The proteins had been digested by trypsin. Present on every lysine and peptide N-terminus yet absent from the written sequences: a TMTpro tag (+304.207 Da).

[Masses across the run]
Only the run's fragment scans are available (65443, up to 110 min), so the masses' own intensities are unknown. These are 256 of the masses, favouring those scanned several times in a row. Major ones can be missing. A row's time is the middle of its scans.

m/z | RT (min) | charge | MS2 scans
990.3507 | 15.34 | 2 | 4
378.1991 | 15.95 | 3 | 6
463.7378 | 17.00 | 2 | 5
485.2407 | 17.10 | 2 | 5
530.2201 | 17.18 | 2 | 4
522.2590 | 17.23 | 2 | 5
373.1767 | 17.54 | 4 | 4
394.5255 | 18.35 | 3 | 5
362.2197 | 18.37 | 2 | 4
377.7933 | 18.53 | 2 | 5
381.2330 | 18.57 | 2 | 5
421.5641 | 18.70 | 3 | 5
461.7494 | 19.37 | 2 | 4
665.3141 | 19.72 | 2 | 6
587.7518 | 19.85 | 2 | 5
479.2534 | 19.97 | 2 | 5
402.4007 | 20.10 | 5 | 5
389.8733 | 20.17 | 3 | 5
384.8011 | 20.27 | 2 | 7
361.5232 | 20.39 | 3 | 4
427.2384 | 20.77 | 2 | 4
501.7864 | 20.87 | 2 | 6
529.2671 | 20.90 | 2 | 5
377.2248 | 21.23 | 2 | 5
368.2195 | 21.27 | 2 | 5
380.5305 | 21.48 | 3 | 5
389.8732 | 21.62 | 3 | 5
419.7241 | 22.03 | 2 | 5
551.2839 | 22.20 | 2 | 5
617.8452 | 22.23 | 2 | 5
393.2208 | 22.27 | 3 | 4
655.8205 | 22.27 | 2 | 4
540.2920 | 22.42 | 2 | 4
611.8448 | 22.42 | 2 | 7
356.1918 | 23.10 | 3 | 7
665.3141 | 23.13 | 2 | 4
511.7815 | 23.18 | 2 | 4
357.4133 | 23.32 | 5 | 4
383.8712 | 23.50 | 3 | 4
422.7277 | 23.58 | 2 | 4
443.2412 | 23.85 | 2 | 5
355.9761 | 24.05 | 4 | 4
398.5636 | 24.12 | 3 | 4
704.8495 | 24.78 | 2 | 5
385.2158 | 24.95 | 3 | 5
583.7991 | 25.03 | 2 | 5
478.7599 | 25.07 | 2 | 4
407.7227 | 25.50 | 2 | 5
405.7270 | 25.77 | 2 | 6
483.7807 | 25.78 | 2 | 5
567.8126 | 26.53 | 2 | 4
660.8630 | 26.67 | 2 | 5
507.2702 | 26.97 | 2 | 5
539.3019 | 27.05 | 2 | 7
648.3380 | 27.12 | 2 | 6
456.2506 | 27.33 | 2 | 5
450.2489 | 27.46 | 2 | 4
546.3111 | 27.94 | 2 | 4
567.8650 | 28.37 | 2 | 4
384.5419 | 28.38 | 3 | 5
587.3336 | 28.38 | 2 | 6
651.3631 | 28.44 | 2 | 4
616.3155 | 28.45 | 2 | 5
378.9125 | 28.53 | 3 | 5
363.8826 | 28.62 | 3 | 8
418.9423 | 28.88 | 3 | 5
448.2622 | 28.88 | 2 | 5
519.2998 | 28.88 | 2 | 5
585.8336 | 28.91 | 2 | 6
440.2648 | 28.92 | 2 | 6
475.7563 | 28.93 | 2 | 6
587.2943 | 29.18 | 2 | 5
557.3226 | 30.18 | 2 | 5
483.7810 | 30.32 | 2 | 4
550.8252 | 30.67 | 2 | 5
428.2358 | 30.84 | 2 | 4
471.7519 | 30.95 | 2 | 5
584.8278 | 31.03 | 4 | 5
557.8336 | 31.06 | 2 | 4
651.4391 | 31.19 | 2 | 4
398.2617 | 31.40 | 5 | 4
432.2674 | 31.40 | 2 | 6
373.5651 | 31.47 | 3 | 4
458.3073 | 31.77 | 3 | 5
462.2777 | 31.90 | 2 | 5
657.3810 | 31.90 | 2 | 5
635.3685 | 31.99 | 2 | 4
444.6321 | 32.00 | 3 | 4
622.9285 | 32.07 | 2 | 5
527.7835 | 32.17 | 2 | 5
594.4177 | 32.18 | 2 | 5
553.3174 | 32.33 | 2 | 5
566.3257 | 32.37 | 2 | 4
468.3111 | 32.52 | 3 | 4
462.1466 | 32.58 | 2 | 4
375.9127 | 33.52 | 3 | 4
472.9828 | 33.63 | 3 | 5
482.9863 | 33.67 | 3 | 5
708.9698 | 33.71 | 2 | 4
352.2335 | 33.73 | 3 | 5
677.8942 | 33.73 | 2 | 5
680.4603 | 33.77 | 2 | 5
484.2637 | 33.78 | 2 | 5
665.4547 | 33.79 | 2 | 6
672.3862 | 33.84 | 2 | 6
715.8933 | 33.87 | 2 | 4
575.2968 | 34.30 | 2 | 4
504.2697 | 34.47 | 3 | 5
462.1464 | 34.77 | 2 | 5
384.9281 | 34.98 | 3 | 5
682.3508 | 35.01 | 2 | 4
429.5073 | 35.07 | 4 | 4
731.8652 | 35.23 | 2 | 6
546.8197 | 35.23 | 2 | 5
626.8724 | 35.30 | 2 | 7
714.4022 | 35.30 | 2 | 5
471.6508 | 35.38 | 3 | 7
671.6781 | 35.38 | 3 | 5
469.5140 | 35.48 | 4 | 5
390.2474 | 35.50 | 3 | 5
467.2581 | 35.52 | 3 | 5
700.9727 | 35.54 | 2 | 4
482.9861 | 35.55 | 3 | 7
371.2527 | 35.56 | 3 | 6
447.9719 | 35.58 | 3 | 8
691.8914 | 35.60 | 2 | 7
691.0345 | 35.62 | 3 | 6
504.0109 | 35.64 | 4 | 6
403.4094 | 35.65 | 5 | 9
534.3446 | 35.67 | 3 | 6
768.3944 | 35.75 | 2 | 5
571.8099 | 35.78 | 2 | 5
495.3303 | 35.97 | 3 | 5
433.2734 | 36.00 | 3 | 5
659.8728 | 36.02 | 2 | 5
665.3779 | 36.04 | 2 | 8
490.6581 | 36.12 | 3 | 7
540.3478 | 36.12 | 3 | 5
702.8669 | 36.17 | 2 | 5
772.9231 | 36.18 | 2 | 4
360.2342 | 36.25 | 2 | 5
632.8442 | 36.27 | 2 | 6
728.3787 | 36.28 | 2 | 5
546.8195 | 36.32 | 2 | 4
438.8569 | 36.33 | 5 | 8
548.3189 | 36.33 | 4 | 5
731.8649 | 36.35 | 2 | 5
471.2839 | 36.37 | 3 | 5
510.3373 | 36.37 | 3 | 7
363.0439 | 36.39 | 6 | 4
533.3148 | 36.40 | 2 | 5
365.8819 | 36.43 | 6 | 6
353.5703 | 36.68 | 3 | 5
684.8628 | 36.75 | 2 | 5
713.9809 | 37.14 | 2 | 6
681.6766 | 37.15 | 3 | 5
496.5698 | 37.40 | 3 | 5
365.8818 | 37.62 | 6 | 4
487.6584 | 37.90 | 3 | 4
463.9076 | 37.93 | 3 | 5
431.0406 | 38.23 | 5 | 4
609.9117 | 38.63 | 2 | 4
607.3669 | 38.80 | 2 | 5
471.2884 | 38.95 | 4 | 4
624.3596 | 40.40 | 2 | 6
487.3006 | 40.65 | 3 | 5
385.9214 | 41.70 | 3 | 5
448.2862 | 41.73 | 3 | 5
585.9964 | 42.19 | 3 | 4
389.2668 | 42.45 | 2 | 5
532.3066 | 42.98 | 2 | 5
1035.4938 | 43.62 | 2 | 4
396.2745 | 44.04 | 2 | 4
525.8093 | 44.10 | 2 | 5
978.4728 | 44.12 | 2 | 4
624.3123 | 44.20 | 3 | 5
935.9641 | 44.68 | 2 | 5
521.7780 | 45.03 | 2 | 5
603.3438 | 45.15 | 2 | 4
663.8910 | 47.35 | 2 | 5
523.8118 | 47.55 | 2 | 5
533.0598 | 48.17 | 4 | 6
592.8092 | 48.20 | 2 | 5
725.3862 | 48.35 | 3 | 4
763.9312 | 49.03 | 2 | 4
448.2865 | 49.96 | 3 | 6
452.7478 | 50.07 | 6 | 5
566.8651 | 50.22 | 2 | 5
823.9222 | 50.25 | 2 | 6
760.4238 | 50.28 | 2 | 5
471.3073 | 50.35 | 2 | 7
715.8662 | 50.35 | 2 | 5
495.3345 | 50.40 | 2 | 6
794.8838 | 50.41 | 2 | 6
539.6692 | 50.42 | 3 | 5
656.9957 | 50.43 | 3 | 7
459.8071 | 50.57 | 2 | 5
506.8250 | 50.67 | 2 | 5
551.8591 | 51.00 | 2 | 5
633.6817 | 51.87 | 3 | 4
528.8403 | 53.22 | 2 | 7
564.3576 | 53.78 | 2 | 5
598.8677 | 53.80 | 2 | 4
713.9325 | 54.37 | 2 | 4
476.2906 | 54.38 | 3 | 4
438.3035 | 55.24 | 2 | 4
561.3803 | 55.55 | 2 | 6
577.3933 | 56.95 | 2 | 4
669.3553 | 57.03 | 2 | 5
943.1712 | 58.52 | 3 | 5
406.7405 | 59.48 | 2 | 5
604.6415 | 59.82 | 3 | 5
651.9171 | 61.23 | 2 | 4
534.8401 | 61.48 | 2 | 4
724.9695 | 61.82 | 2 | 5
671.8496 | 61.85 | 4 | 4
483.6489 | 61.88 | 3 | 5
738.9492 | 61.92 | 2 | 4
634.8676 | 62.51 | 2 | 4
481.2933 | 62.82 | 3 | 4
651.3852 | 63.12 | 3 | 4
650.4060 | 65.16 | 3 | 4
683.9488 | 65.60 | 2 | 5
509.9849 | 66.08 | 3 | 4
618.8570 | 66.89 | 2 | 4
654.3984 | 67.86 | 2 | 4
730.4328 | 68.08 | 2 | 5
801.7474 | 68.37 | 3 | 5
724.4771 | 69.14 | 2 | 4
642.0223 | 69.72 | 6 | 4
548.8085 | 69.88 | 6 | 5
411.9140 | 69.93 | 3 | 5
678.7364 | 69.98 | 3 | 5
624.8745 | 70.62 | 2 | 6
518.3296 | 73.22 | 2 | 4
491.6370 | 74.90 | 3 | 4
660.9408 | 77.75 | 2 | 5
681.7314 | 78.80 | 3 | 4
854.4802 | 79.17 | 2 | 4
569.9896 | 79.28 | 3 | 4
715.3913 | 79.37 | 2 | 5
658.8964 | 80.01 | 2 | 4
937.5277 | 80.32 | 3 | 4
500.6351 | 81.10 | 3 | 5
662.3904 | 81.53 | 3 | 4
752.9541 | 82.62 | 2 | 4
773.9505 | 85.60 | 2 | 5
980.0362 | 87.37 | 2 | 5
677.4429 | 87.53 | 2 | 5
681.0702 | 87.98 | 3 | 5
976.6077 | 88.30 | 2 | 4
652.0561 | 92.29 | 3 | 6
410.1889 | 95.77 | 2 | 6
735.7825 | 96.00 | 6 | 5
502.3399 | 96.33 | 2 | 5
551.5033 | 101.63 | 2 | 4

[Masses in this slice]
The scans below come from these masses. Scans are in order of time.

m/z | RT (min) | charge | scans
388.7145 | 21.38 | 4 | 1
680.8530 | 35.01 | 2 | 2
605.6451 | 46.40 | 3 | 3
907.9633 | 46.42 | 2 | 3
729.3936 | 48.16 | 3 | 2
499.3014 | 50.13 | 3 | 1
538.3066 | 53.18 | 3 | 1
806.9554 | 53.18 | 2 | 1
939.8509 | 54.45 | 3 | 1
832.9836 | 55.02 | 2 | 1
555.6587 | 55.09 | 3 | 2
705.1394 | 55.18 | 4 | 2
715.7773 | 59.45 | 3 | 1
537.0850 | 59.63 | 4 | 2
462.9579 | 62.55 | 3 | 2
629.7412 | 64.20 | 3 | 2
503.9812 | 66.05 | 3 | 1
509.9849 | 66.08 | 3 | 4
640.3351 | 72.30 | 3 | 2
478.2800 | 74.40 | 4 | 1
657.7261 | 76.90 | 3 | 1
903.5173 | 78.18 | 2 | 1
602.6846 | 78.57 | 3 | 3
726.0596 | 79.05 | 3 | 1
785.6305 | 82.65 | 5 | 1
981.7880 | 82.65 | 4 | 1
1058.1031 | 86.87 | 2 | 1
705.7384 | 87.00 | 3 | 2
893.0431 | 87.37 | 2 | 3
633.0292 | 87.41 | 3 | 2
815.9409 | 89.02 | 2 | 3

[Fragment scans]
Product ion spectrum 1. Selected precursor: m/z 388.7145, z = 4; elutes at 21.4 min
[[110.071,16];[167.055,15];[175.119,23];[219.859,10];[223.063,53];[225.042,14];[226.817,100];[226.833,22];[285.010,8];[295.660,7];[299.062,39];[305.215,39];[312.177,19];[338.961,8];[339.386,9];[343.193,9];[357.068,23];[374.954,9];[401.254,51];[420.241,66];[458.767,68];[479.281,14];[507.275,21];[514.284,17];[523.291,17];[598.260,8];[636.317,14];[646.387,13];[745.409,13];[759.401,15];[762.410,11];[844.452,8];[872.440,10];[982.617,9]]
Matches:
#1 DSEDGKHR	95%
Ion assignments: {"110.07": "imm(H)", "175.12": "y1+", "305.22": "cleaved tag", "312.18": "y2+", "401.25": "y4++", "420.24": "b1+", "458.77": "y5++", "479.28": "a2+", "507.28": "b2+", "514.28": "y6-H2O++", "523.29": "y6++", "636.32": "b3+"}

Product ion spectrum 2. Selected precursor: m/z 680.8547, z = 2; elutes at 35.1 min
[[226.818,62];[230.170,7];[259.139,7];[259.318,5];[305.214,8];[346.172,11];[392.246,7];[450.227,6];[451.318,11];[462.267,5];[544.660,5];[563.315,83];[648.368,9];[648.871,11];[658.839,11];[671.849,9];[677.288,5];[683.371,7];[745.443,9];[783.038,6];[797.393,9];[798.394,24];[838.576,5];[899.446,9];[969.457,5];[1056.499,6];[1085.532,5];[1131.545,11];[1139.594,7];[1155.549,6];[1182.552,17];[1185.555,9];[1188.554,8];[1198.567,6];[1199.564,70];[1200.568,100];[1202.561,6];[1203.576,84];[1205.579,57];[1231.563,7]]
Matches:
#1 SYQDTVSTR	99%
Ion assignments: {"259.14": "y2-NH3+", "305.21": "cleaved tag", "346.17": "y3-NH3+", "392.25": "b1+", "462.27": "y4+", "563.32": "y5+", "671.85": "p-H2O++", "683.37": "b3+", "798.39": "b4+", "899.45": "b5+", "969.46": "y8+", "1085.53": "b7+"}

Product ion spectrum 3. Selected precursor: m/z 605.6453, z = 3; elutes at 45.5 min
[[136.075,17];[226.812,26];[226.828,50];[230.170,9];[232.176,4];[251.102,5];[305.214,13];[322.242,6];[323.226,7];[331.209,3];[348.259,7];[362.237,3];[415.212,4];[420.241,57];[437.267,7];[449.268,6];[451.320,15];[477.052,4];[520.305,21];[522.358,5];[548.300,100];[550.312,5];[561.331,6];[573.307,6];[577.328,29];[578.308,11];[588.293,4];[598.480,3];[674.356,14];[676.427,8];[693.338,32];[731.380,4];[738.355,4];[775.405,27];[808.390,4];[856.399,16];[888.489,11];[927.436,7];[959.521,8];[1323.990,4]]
Matches:
#1 GSEN[Deamidated]YALTTNQGVR	99%
Ion assignments: {"136.08": "imm(Y)", "305.21": "cleaved tag", "331.21": "y3+", "362.24": "b1+", "449.27": "b2+", "550.31": "a3+", "573.31": "y5+", "578.31": "b3+", "674.36": "y6+", "693.34": "b4+", "775.41": "y7+", "856.40": "b5+", "888.49": "y8+", "927.44": "b6+", "959.52": "y9+"}

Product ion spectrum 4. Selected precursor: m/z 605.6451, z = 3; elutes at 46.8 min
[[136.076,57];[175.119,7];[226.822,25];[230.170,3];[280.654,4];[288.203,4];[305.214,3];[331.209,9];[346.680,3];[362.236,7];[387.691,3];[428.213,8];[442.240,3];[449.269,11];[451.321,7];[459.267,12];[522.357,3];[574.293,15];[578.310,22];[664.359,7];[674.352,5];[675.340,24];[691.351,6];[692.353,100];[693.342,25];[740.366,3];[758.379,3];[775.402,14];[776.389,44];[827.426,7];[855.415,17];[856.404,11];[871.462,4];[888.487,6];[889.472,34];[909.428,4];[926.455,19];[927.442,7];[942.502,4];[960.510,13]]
The same precursor as scan 3. A modification may sit on another residue here, which would move the fragments between the two sites. The peaks in common include that scan's b1+, b2+, b3+ and y3+.
Matches:
#1 GSENYALTTN[Deamidated]QGVR	98%
Ion assignments: {"136.08": "imm(Y)", "175.12": "y1+", "305.21": "cleaved tag", "331.21": "y3+", "362.24": "b1+", "442.24": "y4-NH3+", "449.27": "b2+", "459.27": "y4+", "574.29": "y5+", "578.31": "b3+", "664.36": "a4+", "675.34": "y6+", "692.35": "b4+", "758.38": "y7-H2O+", "776.39": "y7+", "827.43": "a5+", "855.42": "b5+", "871.46": "y8-H2O+", "889.47": "y8+", "909.43": "b6-NH3+", "926.46": "b6+", "942.50": "y9-H2O+", "960.51": "y9+"}

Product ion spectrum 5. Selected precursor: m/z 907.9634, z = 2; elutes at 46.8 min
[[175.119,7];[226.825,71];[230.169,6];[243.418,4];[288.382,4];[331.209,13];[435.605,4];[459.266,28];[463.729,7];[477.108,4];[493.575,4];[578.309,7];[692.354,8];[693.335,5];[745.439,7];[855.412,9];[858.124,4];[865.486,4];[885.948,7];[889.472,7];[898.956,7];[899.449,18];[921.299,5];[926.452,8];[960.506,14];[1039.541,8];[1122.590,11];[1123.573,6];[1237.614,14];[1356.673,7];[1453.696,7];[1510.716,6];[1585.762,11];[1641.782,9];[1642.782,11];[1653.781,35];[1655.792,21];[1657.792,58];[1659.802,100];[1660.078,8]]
Same neutral mass as scan 4, at another charge and at about the same time. Shared peaks include scan 4's b4+, b5+, b6+, y1+, y3+, y4+, y8+ and y9+.
Matches:
#1 GSENYALTTN[Deamidated]QGVR	95%
Ion assignments: {"175.12": "y1+", "331.21": "y3+", "459.27": "y4+", "578.31": "b3+", "692.35": "b4+", "855.41": "b5+", "889.47": "y8+", "898.96": "p-H2O++", "899.45": "p-NH3++", "926.45": "b6+", "960.51": "y9+", "1039.54": "b7+", "1123.57": "y10+", "1237.61": "y11+", "1356.67": "b10+", "1453.70": "y13+"}

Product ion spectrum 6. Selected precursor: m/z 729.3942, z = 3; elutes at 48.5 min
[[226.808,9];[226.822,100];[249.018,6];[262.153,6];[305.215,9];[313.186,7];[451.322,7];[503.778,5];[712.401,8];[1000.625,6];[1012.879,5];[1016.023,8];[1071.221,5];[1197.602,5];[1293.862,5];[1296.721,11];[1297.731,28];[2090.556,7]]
Matches: unassigned

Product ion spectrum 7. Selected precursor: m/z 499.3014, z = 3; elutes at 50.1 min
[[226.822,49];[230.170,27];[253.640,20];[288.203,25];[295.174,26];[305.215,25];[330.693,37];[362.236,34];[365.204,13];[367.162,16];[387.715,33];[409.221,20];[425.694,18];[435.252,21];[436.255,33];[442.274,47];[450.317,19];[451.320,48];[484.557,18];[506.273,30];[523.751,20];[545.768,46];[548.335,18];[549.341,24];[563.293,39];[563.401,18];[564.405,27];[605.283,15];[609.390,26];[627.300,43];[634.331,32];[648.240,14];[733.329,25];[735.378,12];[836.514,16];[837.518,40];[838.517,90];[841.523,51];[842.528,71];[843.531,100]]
Matches:
#1 HFANLGTK	99%
Ion assignments: {"295.17": "b2++", "305.22": "cleaved tag", "330.69": "b3++", "387.72": "b4++", "435.25": "b5-H2O++", "442.27": "b1+", "451.32": "y1+", "609.39": "y3+", "836.51": "y5+"}

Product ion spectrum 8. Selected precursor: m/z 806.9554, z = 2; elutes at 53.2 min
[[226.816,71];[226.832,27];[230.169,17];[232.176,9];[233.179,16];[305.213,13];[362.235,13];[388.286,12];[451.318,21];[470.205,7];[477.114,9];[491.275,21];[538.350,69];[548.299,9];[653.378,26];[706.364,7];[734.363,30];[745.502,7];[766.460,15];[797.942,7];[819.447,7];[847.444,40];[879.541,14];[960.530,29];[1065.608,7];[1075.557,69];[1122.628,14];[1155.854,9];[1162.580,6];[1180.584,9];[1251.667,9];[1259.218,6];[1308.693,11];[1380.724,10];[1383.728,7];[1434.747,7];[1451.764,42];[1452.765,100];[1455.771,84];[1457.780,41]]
Matches:
#1 GEGGELIDSK	99%
Ion assignments: {"305.21": "cleaved tag", "362.24": "b1+", "451.32": "y1+", "491.28": "b2+", "538.35": "y2+", "548.30": "b3+", "653.38": "y3+", "706.36": "a5+", "734.36": "b5+", "766.46": "y4+", "797.94": "p-H2O++", "819.45": "a6+", "847.44": "b6+", "879.54": "y5+", "960.53": "b7+", "1065.61": "y7+", "1075.56": "b8+", "1122.63": "y8+", "1162.58": "b9+", "1251.67": "y9+"}

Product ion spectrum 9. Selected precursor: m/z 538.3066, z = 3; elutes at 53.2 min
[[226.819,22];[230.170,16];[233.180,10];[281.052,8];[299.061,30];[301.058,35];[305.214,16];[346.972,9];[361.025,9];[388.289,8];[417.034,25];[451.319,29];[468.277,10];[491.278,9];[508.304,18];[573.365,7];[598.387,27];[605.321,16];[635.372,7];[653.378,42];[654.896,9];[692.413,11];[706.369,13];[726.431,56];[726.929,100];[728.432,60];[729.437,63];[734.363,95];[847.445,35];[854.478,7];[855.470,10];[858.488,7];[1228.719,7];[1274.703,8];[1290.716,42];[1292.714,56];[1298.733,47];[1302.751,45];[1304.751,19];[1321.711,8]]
The same neutral mass as scan 8, at another charge and at about the same time. Shared peaks include scan 8's b2+, b5+, b6+, y1+ and y3+.
Matches:
#1 GEGGELIDSK	99%
Ion assignments: {"305.21": "cleaved tag", "451.32": "y1+", "491.28": "b2+", "605.32": "b4+", "635.37": "y3-H2O+", "653.38": "y3+", "706.37": "a5+", "734.36": "b5+", "847.45": "b6+"}

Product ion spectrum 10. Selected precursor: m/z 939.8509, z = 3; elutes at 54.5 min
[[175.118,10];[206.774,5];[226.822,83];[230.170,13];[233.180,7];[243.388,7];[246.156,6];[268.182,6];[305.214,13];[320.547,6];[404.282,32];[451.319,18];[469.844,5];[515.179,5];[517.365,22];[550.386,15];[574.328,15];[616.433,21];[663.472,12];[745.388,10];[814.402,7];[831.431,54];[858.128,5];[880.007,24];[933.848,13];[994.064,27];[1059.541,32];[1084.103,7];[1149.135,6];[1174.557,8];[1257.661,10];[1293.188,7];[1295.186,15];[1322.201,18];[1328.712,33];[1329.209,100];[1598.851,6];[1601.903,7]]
Matches:
#1 SEEKKEDIDQEITNAR	90%
Ion assignments: {"175.12": "y1+", "246.16": "y2+", "305.21": "cleaved tag", "574.33": "y5+", "814.40": "y7-NH3+", "831.43": "y7+", "880.01": "b7++", "933.85": "p-H2O+++", "994.06": "b9++", "1059.54": "y9+", "1149.14": "y14++", "1174.56": "y10+", "1322.20": "b15++"}

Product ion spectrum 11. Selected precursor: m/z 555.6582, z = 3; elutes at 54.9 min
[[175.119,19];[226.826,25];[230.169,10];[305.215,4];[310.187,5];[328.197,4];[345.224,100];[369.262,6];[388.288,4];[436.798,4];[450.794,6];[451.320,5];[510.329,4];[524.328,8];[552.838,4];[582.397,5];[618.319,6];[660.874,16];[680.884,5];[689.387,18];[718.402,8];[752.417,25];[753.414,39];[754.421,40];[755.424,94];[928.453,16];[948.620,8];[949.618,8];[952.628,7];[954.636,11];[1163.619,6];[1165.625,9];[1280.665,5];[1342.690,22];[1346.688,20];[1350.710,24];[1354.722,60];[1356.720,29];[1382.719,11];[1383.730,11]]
Matches:
#1 KYFGTDGIR	99%
Ion assignments: {"175.12": "y1+", "305.22": "cleaved tag", "328.20": "y3-NH3+", "345.22": "y3+", "369.26": "b1++", "450.79": "b2++", "524.33": "b3++", "552.84": "b4++", "618.32": "y6+", "660.87": "b6++", "689.39": "b7++", "928.45": "y8+"}

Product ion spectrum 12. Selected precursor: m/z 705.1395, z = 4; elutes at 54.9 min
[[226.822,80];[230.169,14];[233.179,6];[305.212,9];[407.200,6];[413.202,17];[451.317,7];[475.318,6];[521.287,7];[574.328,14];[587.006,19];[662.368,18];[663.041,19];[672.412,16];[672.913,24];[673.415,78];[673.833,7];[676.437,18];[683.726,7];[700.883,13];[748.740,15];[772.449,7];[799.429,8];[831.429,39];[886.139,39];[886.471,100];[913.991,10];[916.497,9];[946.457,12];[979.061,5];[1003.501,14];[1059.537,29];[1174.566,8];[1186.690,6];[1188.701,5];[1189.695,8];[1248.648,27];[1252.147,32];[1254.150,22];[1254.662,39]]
The same neutral mass as scan 10, at another charge and at about the same time. The peaks in common include that scan's y5+, y7+, y9+ and y10+.
Matches:
#1 SEEKKEDIDQEITNAR	90%
Ion assignments: {"305.21": "cleaved tag", "521.29": "b2+", "574.33": "y5+", "587.01": "b7+++", "663.04": "b9+++", "700.88": "p-NH3++++", "748.74": "b11+++", "831.43": "y7+", "946.46": "y8+", "1059.54": "y9+", "1174.57": "y10+"}

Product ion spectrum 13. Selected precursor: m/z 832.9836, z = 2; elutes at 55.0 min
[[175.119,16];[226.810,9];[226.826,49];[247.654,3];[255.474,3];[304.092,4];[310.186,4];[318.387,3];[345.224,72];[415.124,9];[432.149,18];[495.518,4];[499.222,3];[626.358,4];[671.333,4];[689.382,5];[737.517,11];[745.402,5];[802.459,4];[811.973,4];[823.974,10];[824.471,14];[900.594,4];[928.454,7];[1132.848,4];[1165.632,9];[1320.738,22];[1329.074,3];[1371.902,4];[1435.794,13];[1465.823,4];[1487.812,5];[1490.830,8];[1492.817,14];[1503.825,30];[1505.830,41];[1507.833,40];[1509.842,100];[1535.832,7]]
The same neutral mass as scan 11, in a different charge state and at about the same time. The peaks in common include scan 11's b7++, y1+, y3+ and y8+.
Matches:
#1 KYFGTDGIR	90%
Ion assignments: {"175.12": "y1+", "345.22": "y3+", "689.38": "b7++", "737.52": "b1+", "823.97": "p-H2O++", "824.47": "p-NH3++", "900.59": "b2+", "928.45": "y8+", "1320.74": "b6+", "1490.83": "b8+"}

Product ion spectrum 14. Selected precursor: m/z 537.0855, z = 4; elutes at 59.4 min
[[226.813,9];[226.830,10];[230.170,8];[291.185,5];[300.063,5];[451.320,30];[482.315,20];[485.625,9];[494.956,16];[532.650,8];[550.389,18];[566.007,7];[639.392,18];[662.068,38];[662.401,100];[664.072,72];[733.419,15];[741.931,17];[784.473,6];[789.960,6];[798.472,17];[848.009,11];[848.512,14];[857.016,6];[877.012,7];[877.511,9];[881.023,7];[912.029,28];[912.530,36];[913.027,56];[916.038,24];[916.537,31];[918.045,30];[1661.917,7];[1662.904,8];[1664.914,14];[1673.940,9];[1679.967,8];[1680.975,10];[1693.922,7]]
Matches:
#1 SKRPFEELVK	90%
Ion assignments: {"451.32": "y1+", "482.32": "b3-NH3++", "494.96": "b7+++", "532.65": "b8+++", "550.39": "y2+", "733.42": "b7-NH3++", "741.93": "b7++", "789.96": "b8-NH3++", "798.47": "b8++", "848.01": "b9++", "848.51": "b9++ isotope"}

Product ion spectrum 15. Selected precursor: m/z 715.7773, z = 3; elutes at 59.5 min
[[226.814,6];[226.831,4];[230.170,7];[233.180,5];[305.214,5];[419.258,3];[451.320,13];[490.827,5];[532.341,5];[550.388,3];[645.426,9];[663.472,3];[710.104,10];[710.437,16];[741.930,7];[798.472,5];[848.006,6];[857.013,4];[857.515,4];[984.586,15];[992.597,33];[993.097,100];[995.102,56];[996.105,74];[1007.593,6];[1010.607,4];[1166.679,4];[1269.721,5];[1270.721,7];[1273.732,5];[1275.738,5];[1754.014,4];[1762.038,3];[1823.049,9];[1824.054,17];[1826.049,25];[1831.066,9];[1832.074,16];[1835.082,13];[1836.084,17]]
The same neutral mass as scan 14, at another charge and at about the same time. Recurring here: scan 14's b7++, b8++, b9++, y1+ and y2+.
Matches:
#1 SKRPFEELVK	90%
Ion assignments: {"305.21": "cleaved tag", "451.32": "y1+", "490.83": "b3++", "550.39": "y2+", "663.47": "y3+", "710.10": "p-NH3+++", "710.44": "p-NH3+++ isotope", "741.93": "b7++", "798.47": "b8++", "848.01": "b9++"}

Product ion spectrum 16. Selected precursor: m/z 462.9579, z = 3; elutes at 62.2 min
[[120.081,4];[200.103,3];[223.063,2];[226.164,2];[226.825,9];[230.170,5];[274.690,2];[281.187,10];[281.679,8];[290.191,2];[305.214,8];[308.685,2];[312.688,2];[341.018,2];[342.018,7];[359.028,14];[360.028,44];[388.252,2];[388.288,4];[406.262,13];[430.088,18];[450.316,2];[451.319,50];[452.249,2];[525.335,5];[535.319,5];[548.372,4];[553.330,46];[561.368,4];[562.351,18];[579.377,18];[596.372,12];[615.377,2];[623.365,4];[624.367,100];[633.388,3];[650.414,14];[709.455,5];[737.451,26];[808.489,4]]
Matches:
#1 TFALAQK	99%
Ion assignments: {"120.08": "imm(F)", "200.10": "AQ internal", "226.16": "y1++", "281.68": "y2-NH3++", "290.19": "y2++", "305.21": "cleaved tag", "406.26": "b1+", "451.32": "y1+", "525.34": "a2+", "535.32": "b2-H2O+", "553.33": "b2+", "561.37": "y2-H2O+", "562.35": "y2-NH3+", "579.38": "y2+", "596.37": "a3+", "624.37": "b3+", "633.39": "y3-NH3+", "650.41": "y3+", "709.46": "a4+", "737.45": "b4+", "808.49": "b5+"}

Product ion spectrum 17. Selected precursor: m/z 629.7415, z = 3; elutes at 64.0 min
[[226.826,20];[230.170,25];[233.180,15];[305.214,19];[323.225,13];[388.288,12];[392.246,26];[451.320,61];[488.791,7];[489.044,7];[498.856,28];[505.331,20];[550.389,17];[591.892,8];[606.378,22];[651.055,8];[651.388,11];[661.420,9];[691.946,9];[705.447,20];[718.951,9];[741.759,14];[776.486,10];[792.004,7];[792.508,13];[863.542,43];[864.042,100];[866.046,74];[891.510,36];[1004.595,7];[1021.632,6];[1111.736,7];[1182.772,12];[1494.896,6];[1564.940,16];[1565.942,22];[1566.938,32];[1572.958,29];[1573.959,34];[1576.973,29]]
Matches:
#1 SITVADLKK	99%
Ion assignments: {"305.21": "cleaved tag", "392.25": "b1+", "451.32": "y1+", "498.86": "y3++", "505.33": "b2+", "591.89": "y5++", "606.38": "b3+", "661.42": "DLK internal", "691.95": "y7++", "705.45": "b4+", "718.95": "b8++", "776.49": "b5+", "891.51": "b6+", "1004.60": "b7+", "1111.74": "y4+", "1182.77": "y5+"}

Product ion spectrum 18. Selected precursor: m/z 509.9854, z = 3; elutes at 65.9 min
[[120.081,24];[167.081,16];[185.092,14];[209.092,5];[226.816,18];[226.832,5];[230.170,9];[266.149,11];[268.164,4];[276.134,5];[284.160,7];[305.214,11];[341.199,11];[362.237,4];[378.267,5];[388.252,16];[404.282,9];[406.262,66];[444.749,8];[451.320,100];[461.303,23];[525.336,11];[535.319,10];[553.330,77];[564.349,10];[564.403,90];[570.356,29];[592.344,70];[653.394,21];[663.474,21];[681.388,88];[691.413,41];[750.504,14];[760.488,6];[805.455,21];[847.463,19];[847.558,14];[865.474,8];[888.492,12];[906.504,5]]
Matches:
#1 TFQPSVLK	99%
Ion assignments: {"120.08": "imm(F)", "167.08": "PS-H2O internal", "185.09": "PS internal", "266.15": "PSV-H2O internal", "276.13": "FQ internal", "284.16": "PSV internal", "305.21": "cleaved tag", "378.27": "a1+", "406.26": "b1+", "451.32": "y1+", "525.34": "a2+", "535.32": "b2-H2O+", "553.33": "b2+", "564.40": "y2+", "653.39": "a3+", "663.47": "y3+", "681.39": "b3+", "750.50": "y4+", "847.46": "b5-H2O+", "847.56": "y5+", "865.47": "b5+"}

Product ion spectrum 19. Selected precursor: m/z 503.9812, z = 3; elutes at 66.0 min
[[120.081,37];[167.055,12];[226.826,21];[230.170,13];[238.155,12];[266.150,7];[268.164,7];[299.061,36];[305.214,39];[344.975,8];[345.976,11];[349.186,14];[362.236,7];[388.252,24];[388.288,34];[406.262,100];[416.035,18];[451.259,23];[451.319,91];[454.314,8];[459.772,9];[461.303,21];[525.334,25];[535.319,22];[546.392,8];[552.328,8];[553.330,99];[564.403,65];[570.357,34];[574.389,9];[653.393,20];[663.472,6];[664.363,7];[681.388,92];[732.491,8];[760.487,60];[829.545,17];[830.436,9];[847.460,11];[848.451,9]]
Against scan 18, the neutral mass is about 18.01 Da lighter. The peaks in common include that scan's b1+, b2+, b3+, y1+, y2+ and y3+. Shifted by that mass: that scan's b5+ to 847.46, y4+ to 732.49, y5+ to 829.55.
Matches:
#1 TFQPS[Dehydrated]VLK	90%
Ion assignments: {"120.08": "imm(F)", "266.15": "PS[Dehydrated]V internal", "305.21": "cleaved tag", "406.26": "b1+", "451.32": "y1+", "525.33": "a2+", "535.32": "b2-H2O+", "546.39": "y2-H2O+", "553.33": "b2+", "564.40": "y2+", "653.39": "a3+", "663.47": "y3+", "664.36": "b3-NH3+", "681.39": "b3+", "732.49": "y4+", "829.55": "y5+", "830.44": "b5-NH3+", "847.46": "b5+"}

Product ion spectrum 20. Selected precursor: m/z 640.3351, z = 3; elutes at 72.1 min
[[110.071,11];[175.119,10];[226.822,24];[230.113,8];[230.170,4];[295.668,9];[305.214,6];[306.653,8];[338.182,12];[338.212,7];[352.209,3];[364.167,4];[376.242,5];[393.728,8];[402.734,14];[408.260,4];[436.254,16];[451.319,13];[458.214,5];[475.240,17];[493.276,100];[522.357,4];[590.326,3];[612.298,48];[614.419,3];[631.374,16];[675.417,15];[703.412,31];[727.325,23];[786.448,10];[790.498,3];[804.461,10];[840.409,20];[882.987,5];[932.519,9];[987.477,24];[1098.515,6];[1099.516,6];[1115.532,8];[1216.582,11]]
Matches:
#1 MGPITQFIDHHYR	99%
Ion assignments: {"110.07": "imm(H)", "175.12": "y1+", "230.11": "TQ internal", "305.21": "cleaved tag", "306.65": "y4++", "338.18": "y2+", "364.17": "y5++", "408.26": "a1+", "436.25": "b1+", "458.21": "y3-NH3+", "475.24": "y3+", "493.28": "b2+", "590.33": "b3+", "612.30": "y4+", "675.42": "a4+", "703.41": "b4+", "727.33": "y5+", "786.45": "b5-H2O+", "804.46": "b5+", "840.41": "y6+", "932.52": "b6+", "987.48": "y7+", "1098.52": "y8-NH3+", "1099.52": "y8-NH3+ isotope", "1115.53": "y8+", "1216.58": "y9+"}

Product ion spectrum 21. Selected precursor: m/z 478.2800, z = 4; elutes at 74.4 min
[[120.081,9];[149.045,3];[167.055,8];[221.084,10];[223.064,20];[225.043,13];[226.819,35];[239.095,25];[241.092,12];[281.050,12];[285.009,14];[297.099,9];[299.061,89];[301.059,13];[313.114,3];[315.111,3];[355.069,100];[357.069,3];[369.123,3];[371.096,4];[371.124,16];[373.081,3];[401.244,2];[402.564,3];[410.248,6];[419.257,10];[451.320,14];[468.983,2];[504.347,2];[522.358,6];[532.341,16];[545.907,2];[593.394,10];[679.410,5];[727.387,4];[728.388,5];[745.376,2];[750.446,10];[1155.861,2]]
Matches:
#1 NIFAIGGNPEAAK	99%
Ion assignments: {"120.08": "imm(F)", "401.24": "y5-H2O++", "410.25": "y5++", "419.26": "b1+", "451.32": "y1+", "504.35": "a2+", "522.36": "y2+", "532.34": "b2+", "593.39": "y3+", "679.41": "b3+", "750.45": "b4+"}

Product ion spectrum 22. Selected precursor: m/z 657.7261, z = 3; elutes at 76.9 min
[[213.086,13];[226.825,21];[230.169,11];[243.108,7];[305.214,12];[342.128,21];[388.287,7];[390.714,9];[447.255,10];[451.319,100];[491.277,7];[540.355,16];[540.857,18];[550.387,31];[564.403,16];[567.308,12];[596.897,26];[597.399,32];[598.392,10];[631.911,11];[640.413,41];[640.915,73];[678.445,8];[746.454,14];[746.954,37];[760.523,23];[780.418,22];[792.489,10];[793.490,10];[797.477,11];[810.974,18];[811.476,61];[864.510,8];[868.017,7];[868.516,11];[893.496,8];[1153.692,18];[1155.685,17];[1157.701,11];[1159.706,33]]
Matches:
#1 GTPYGLM[Oxidation]AVPVIK isolated at M+1	80%
Ion assignments: {"305.21": "cleaved tag", "451.32": "y1+", "564.40": "y2+", "760.52": "y4+", "780.42": "b5+", "893.50": "b6+"}

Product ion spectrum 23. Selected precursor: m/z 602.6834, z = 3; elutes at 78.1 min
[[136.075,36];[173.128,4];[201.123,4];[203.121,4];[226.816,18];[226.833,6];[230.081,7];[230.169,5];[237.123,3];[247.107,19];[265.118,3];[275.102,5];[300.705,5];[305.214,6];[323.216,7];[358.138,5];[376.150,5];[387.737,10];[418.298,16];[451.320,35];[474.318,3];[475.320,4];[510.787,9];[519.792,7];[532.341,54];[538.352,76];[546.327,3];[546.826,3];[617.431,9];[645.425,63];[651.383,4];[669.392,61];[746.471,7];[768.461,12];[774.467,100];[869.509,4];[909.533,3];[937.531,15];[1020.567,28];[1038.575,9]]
Matches:
#1 LNLEYTVMSK	99%
Ion assignments: {"136.08": "imm(Y)", "173.13": "TV-CO internal", "201.12": "TV internal", "237.12": "YT-CO internal", "247.11": "YT-H2O internal", "265.12": "YT internal", "305.21": "cleaved tag", "418.30": "b1+", "451.32": "y1+", "532.34": "b2+", "538.35": "y2+", "617.43": "a3+", "645.43": "b3+", "651.38": "y3-H2O+", "669.39": "y3+", "746.47": "a4+", "768.46": "y4+", "774.47": "b4+", "869.51": "y5+", "909.53": "a5+", "937.53": "b5+", "1020.57": "b6-H2O+", "1038.58": "b6+"}

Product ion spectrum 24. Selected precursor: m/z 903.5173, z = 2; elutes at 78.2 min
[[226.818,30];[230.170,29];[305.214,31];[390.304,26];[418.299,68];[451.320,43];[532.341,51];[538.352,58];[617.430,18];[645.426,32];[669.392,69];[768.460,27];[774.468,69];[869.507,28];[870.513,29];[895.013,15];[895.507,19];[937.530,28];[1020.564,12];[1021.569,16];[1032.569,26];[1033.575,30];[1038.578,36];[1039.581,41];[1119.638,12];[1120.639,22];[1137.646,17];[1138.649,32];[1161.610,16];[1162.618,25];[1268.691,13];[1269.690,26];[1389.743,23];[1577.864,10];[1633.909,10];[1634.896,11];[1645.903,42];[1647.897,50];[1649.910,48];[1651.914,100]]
The same neutral mass as scan 23, at another charge and at about the same time. Shared peaks include that scan's b4+, b5+, b6+, y1+, y2+, y3+, y4+ and y5+.
Matches:
#1 LNLEYTVMSK	99%
Ion assignments: {"305.21": "cleaved tag", "390.30": "a1+", "418.30": "b1+", "451.32": "y1+", "532.34": "b2+", "538.35": "y2+", "617.43": "a3+", "645.43": "b3+", "669.39": "y3+", "768.46": "y4+", "774.47": "b4+", "869.51": "y5+", "870.51": "y5+ isotope", "895.01": "p-NH3++", "937.53": "b5+", "1020.56": "b6-H2O+", "1032.57": "y6+", "1033.58": "y6+ isotope", "1038.58": "b6+", "1039.58": "b6+ isotope", "1119.64": "b7-H2O+", "1137.65": "b7+", "1161.61": "y7+", "1268.69": "b8+"}

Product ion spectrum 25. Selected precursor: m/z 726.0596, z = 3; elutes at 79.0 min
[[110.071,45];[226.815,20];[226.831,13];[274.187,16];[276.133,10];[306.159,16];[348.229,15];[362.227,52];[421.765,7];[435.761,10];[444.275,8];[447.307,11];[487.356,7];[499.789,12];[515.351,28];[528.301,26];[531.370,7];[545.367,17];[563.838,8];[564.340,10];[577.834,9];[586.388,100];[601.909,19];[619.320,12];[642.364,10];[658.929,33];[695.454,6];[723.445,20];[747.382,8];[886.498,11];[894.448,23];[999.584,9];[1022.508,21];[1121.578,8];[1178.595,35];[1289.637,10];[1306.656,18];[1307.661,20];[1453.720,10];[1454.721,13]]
Matches:
#1 PIAHFQGVQFQLAEMR	99%
Ion assignments: {"110.07": "imm(H)", "276.13": "FQ internal", "306.16": "y2+", "362.23": "b4++", "435.76": "b5++", "487.36": "a2+", "499.79": "b6++", "515.35": "b2+", "528.30": "b7++", "577.83": "b8++", "586.39": "b3+", "619.32": "y5+", "695.45": "a4+", "723.45": "b4+", "747.38": "y6+", "894.45": "y7+", "1022.51": "y8+", "1121.58": "y9+", "1178.60": "y10+", "1289.64": "y11-NH3+", "1306.66": "y11+", "1307.66": "y11+ isotope", "1453.72": "y12+", "1454.72": "y12+ isotope"}

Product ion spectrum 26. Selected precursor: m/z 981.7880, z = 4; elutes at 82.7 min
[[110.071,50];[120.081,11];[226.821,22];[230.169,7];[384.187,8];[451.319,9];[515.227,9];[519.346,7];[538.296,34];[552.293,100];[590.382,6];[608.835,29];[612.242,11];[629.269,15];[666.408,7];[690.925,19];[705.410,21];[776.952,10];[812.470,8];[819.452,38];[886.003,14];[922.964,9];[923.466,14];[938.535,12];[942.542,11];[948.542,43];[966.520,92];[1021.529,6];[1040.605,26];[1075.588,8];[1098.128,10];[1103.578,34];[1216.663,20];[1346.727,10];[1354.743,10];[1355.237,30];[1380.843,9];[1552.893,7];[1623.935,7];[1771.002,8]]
Matches:
#1 TLADNFHIPATNMNPVIFAGDKPGQNTK	99%
Ion assignments: {"110.07": "imm(H)", "120.08": "imm(F)", "384.19": "PATN internal", "451.32": "y1+", "515.23": "PATNM internal", "519.35": "b2+", "552.29": "b7++", "590.38": "b3+", "608.84": "b8++", "629.27": "PATNMN internal", "666.41": "y3+", "690.93": "y7++", "705.41": "b4+", "776.95": "y9++", "812.47": "y10++", "819.45": "b5+", "886.00": "y11++", "922.96": "b14++", "923.47": "b14++ isotope", "942.54": "y12++", "948.54": "y6+", "966.52": "b6+", "1040.61": "y14++", "1075.59": "a7+", "1103.58": "b7+", "1216.66": "b8+", "1354.74": "y20++", "1355.24": "y20++ isotope", "1380.84": "y7+", "1552.89": "y9+", "1623.94": "y10+", "1771.00": "y11+"}

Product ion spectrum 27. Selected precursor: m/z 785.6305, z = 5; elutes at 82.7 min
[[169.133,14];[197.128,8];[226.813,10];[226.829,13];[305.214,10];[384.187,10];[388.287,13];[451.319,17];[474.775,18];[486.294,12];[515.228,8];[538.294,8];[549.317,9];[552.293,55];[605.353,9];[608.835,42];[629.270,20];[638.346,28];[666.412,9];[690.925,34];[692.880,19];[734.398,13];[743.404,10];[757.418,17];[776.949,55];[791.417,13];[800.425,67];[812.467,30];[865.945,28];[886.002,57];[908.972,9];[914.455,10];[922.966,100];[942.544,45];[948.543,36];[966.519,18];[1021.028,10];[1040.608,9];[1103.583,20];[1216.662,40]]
Same neutral mass as scan 26, at another charge and at about the same time. The peaks in common include that scan's y3+, y6+, y7++, y9++, y10++, y11++, y12++ and y14++.
Matches:
#1 TLADNFHIPATNMNPVIFAGDKPGQNTK	99%
Ion assignments: {"169.13": "PV-CO internal", "197.13": "PV internal", "305.21": "cleaved tag", "384.19": "PATN internal", "451.32": "y1+", "474.78": "y6++", "515.23": "PATNM internal", "552.29": "b7++", "605.35": "GDK internal", "608.84": "b8++", "629.27": "PATNMN internal", "666.41": "y3+", "690.93": "y7++", "692.88": "b10++", "734.40": "b11-H2O++", "743.40": "b11++", "776.95": "y9++", "791.42": "b12-H2O++", "800.43": "b12++", "812.47": "y10++", "865.95": "b13++", "886.00": "y11++", "914.46": "b14-NH3++", "922.97": "b14++", "942.54": "y12++", "948.54": "y6+", "966.52": "b6+", "1021.03": "b16++", "1040.61": "y14++", "1103.58": "b7+", "1216.66": "b8+"}

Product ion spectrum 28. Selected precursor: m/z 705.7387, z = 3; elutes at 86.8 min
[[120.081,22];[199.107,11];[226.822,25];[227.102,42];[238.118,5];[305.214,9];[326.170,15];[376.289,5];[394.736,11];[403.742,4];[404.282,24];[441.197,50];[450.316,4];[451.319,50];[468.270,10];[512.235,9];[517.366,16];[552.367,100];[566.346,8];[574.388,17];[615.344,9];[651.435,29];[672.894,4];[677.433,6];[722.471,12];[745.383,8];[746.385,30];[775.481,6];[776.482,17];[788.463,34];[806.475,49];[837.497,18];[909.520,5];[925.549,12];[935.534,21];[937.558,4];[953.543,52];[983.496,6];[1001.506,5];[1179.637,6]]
Matches:
#1 VLGMTFPEVDAVTK	99%
Ion assignments: {"120.08": "imm(F)", "199.11": "PE-CO internal", "227.10": "PE internal", "305.21": "cleaved tag", "326.17": "PEV internal", "376.29": "a1+", "404.28": "b1+", "441.20": "PEVD internal", "451.32": "y1+", "512.24": "PEVDA internal", "517.37": "b2+", "552.37": "y2+", "574.39": "b3+", "651.44": "y3+", "722.47": "y4+", "788.46": "b5-H2O+", "806.48": "b5+", "837.50": "y5+", "925.55": "a6+", "935.53": "b6-H2O+", "953.54": "b6+", "1179.64": "b8+"}

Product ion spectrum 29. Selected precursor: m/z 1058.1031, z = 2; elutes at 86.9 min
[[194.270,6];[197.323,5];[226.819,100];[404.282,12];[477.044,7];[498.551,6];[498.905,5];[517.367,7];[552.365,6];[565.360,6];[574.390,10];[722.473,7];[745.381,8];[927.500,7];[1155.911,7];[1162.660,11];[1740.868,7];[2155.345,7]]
The same neutral mass as scan 28, at another charge and at about the same time. The peaks in common include scan 28's b1+, b2+, b3+, y2+ and y4+.
Matches:
#1 VLGMTFPEVDAVTK	90%
Ion assignments: {"404.28": "b1+", "517.37": "b2+", "552.37": "y2+", "574.39": "b3+", "722.47": "y4+", "1162.66": "y8+"}

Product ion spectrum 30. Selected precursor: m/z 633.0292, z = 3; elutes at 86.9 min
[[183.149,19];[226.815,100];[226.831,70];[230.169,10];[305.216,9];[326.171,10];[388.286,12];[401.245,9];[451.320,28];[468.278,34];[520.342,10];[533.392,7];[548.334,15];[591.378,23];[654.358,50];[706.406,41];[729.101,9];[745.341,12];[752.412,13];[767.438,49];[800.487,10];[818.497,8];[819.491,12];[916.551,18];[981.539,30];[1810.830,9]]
Matches:
#1 YWLVDPLDGT[Dehydrated]K	80%
#2 YWLVDPLD[Dehydrated]GTK	5%
Ion assignments under the best match: {"305.22": "cleaved tag", "326.17": "DPL internal", "401.25": "y5-H2O++", "451.32": "y1+", "468.28": "b1+", "591.38": "y3+", "654.36": "b2+", "706.41": "y4+", "767.44": "b3+", "819.49": "y5+", "916.55": "y6+", "981.54": "b5+"}

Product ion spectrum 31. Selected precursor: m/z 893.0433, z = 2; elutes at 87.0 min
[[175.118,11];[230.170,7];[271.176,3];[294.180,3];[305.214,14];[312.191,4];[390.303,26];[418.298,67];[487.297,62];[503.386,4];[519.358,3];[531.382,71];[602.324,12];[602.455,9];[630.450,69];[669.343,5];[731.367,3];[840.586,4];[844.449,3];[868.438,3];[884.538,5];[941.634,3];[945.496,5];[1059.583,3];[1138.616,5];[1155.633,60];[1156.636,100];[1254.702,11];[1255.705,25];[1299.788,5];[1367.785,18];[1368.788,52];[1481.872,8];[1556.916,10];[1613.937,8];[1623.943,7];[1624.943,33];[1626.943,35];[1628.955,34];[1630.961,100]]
Matches:
#1 ILVPLTIEDAQIR	99%
Ion assignments: {"175.12": "y1+", "271.18": "y2-NH3+", "294.18": "PLT-H2O internal", "305.21": "cleaved tag", "312.19": "PLT internal", "390.30": "a1+", "418.30": "b1+", "487.30": "y4+", "503.39": "a2+", "531.38": "b2+", "602.32": "y5+", "602.46": "a3+", "630.45": "b3+", "669.34": "PLTIED internal", "731.37": "y6+", "840.59": "b5+", "844.45": "y7+", "941.63": "b6+", "945.50": "y8+", "1138.62": "y10-NH3+", "1155.63": "y10+", "1254.70": "y11+", "1367.79": "y12+"}

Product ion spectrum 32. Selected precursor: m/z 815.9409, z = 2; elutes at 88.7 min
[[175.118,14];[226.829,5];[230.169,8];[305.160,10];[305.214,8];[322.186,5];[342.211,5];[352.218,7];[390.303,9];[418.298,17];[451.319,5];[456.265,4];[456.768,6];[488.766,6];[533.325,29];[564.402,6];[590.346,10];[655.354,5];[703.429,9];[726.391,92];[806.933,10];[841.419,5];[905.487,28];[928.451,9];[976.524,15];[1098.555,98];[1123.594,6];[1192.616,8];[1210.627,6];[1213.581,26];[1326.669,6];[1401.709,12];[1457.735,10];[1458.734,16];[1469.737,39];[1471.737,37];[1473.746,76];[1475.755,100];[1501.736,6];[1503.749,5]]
Matches:
#1 LDGLSDAFSVFR	99%
Ion assignments: {"175.12": "y1+", "305.16": "y2-NH3+", "305.21": "cleaved tag", "322.19": "y2+", "390.30": "a1+", "418.30": "b1+", "533.33": "b2+", "590.35": "b3+", "655.35": "y5+", "703.43": "b4+", "726.39": "y6+", "806.93": "p-H2O++", "841.42": "y7+", "905.49": "b6+", "928.45": "y8+", "976.52": "b7+", "1098.56": "y10+", "1123.59": "b8+", "1192.62": "b9-H2O+", "1210.63": "b9+", "1213.58": "y11+"}

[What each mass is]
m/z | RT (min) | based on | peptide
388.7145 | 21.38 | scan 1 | DSEDGKHR
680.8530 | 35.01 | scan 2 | SYQDTVSTR
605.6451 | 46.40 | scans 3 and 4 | GSEN[Deamidated]YALTTNQGVR
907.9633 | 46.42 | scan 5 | GSENYALTTN[Deamidated]QGVR
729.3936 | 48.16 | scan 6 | unassigned
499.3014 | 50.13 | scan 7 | HFANLGTK
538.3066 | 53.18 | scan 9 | GEGGELIDSK
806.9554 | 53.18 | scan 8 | GEGGELIDSK
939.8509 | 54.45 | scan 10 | SEEKKEDIDQEITNAR
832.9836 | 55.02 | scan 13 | KYFGTDGIR
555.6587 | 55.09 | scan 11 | KYFGTDGIR
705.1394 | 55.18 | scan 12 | SEEKKEDIDQEITNAR
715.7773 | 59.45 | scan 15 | SKRPFEELVK
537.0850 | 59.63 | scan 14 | SKRPFEELVK
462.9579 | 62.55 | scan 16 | TFALAQK
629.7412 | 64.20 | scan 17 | SITVADLKK
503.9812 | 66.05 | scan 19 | TFQPS[Dehydrated]VLK
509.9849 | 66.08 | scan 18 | TFQPSVLK
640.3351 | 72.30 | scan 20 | MGPITQFIDHHYR
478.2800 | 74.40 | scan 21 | NIFAIGGNPEAAK
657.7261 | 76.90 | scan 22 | GTPYGLM[Oxidation]AVPVIK isolated at M+1 (uncertain)
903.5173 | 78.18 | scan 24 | LNLEYTVMSK
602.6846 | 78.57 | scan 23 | LNLEYTVMSK
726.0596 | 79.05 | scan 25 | PIAHFQGVQFQLAEMR
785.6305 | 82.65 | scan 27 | TLADNFHIPATNMNPVIFAGDKPGQNTK
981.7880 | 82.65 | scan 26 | TLADNFHIPATNMNPVIFAGDKPGQNTK
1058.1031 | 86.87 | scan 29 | VLGMTFPEVDAVTK
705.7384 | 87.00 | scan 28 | VLGMTFPEVDAVTK
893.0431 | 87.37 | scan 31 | ILVPLTIEDAQIR
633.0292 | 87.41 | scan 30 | YWLVDPLDGT[Dehydrated]K (site uncertain)
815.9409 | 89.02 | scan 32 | LDGLSDAFSVFR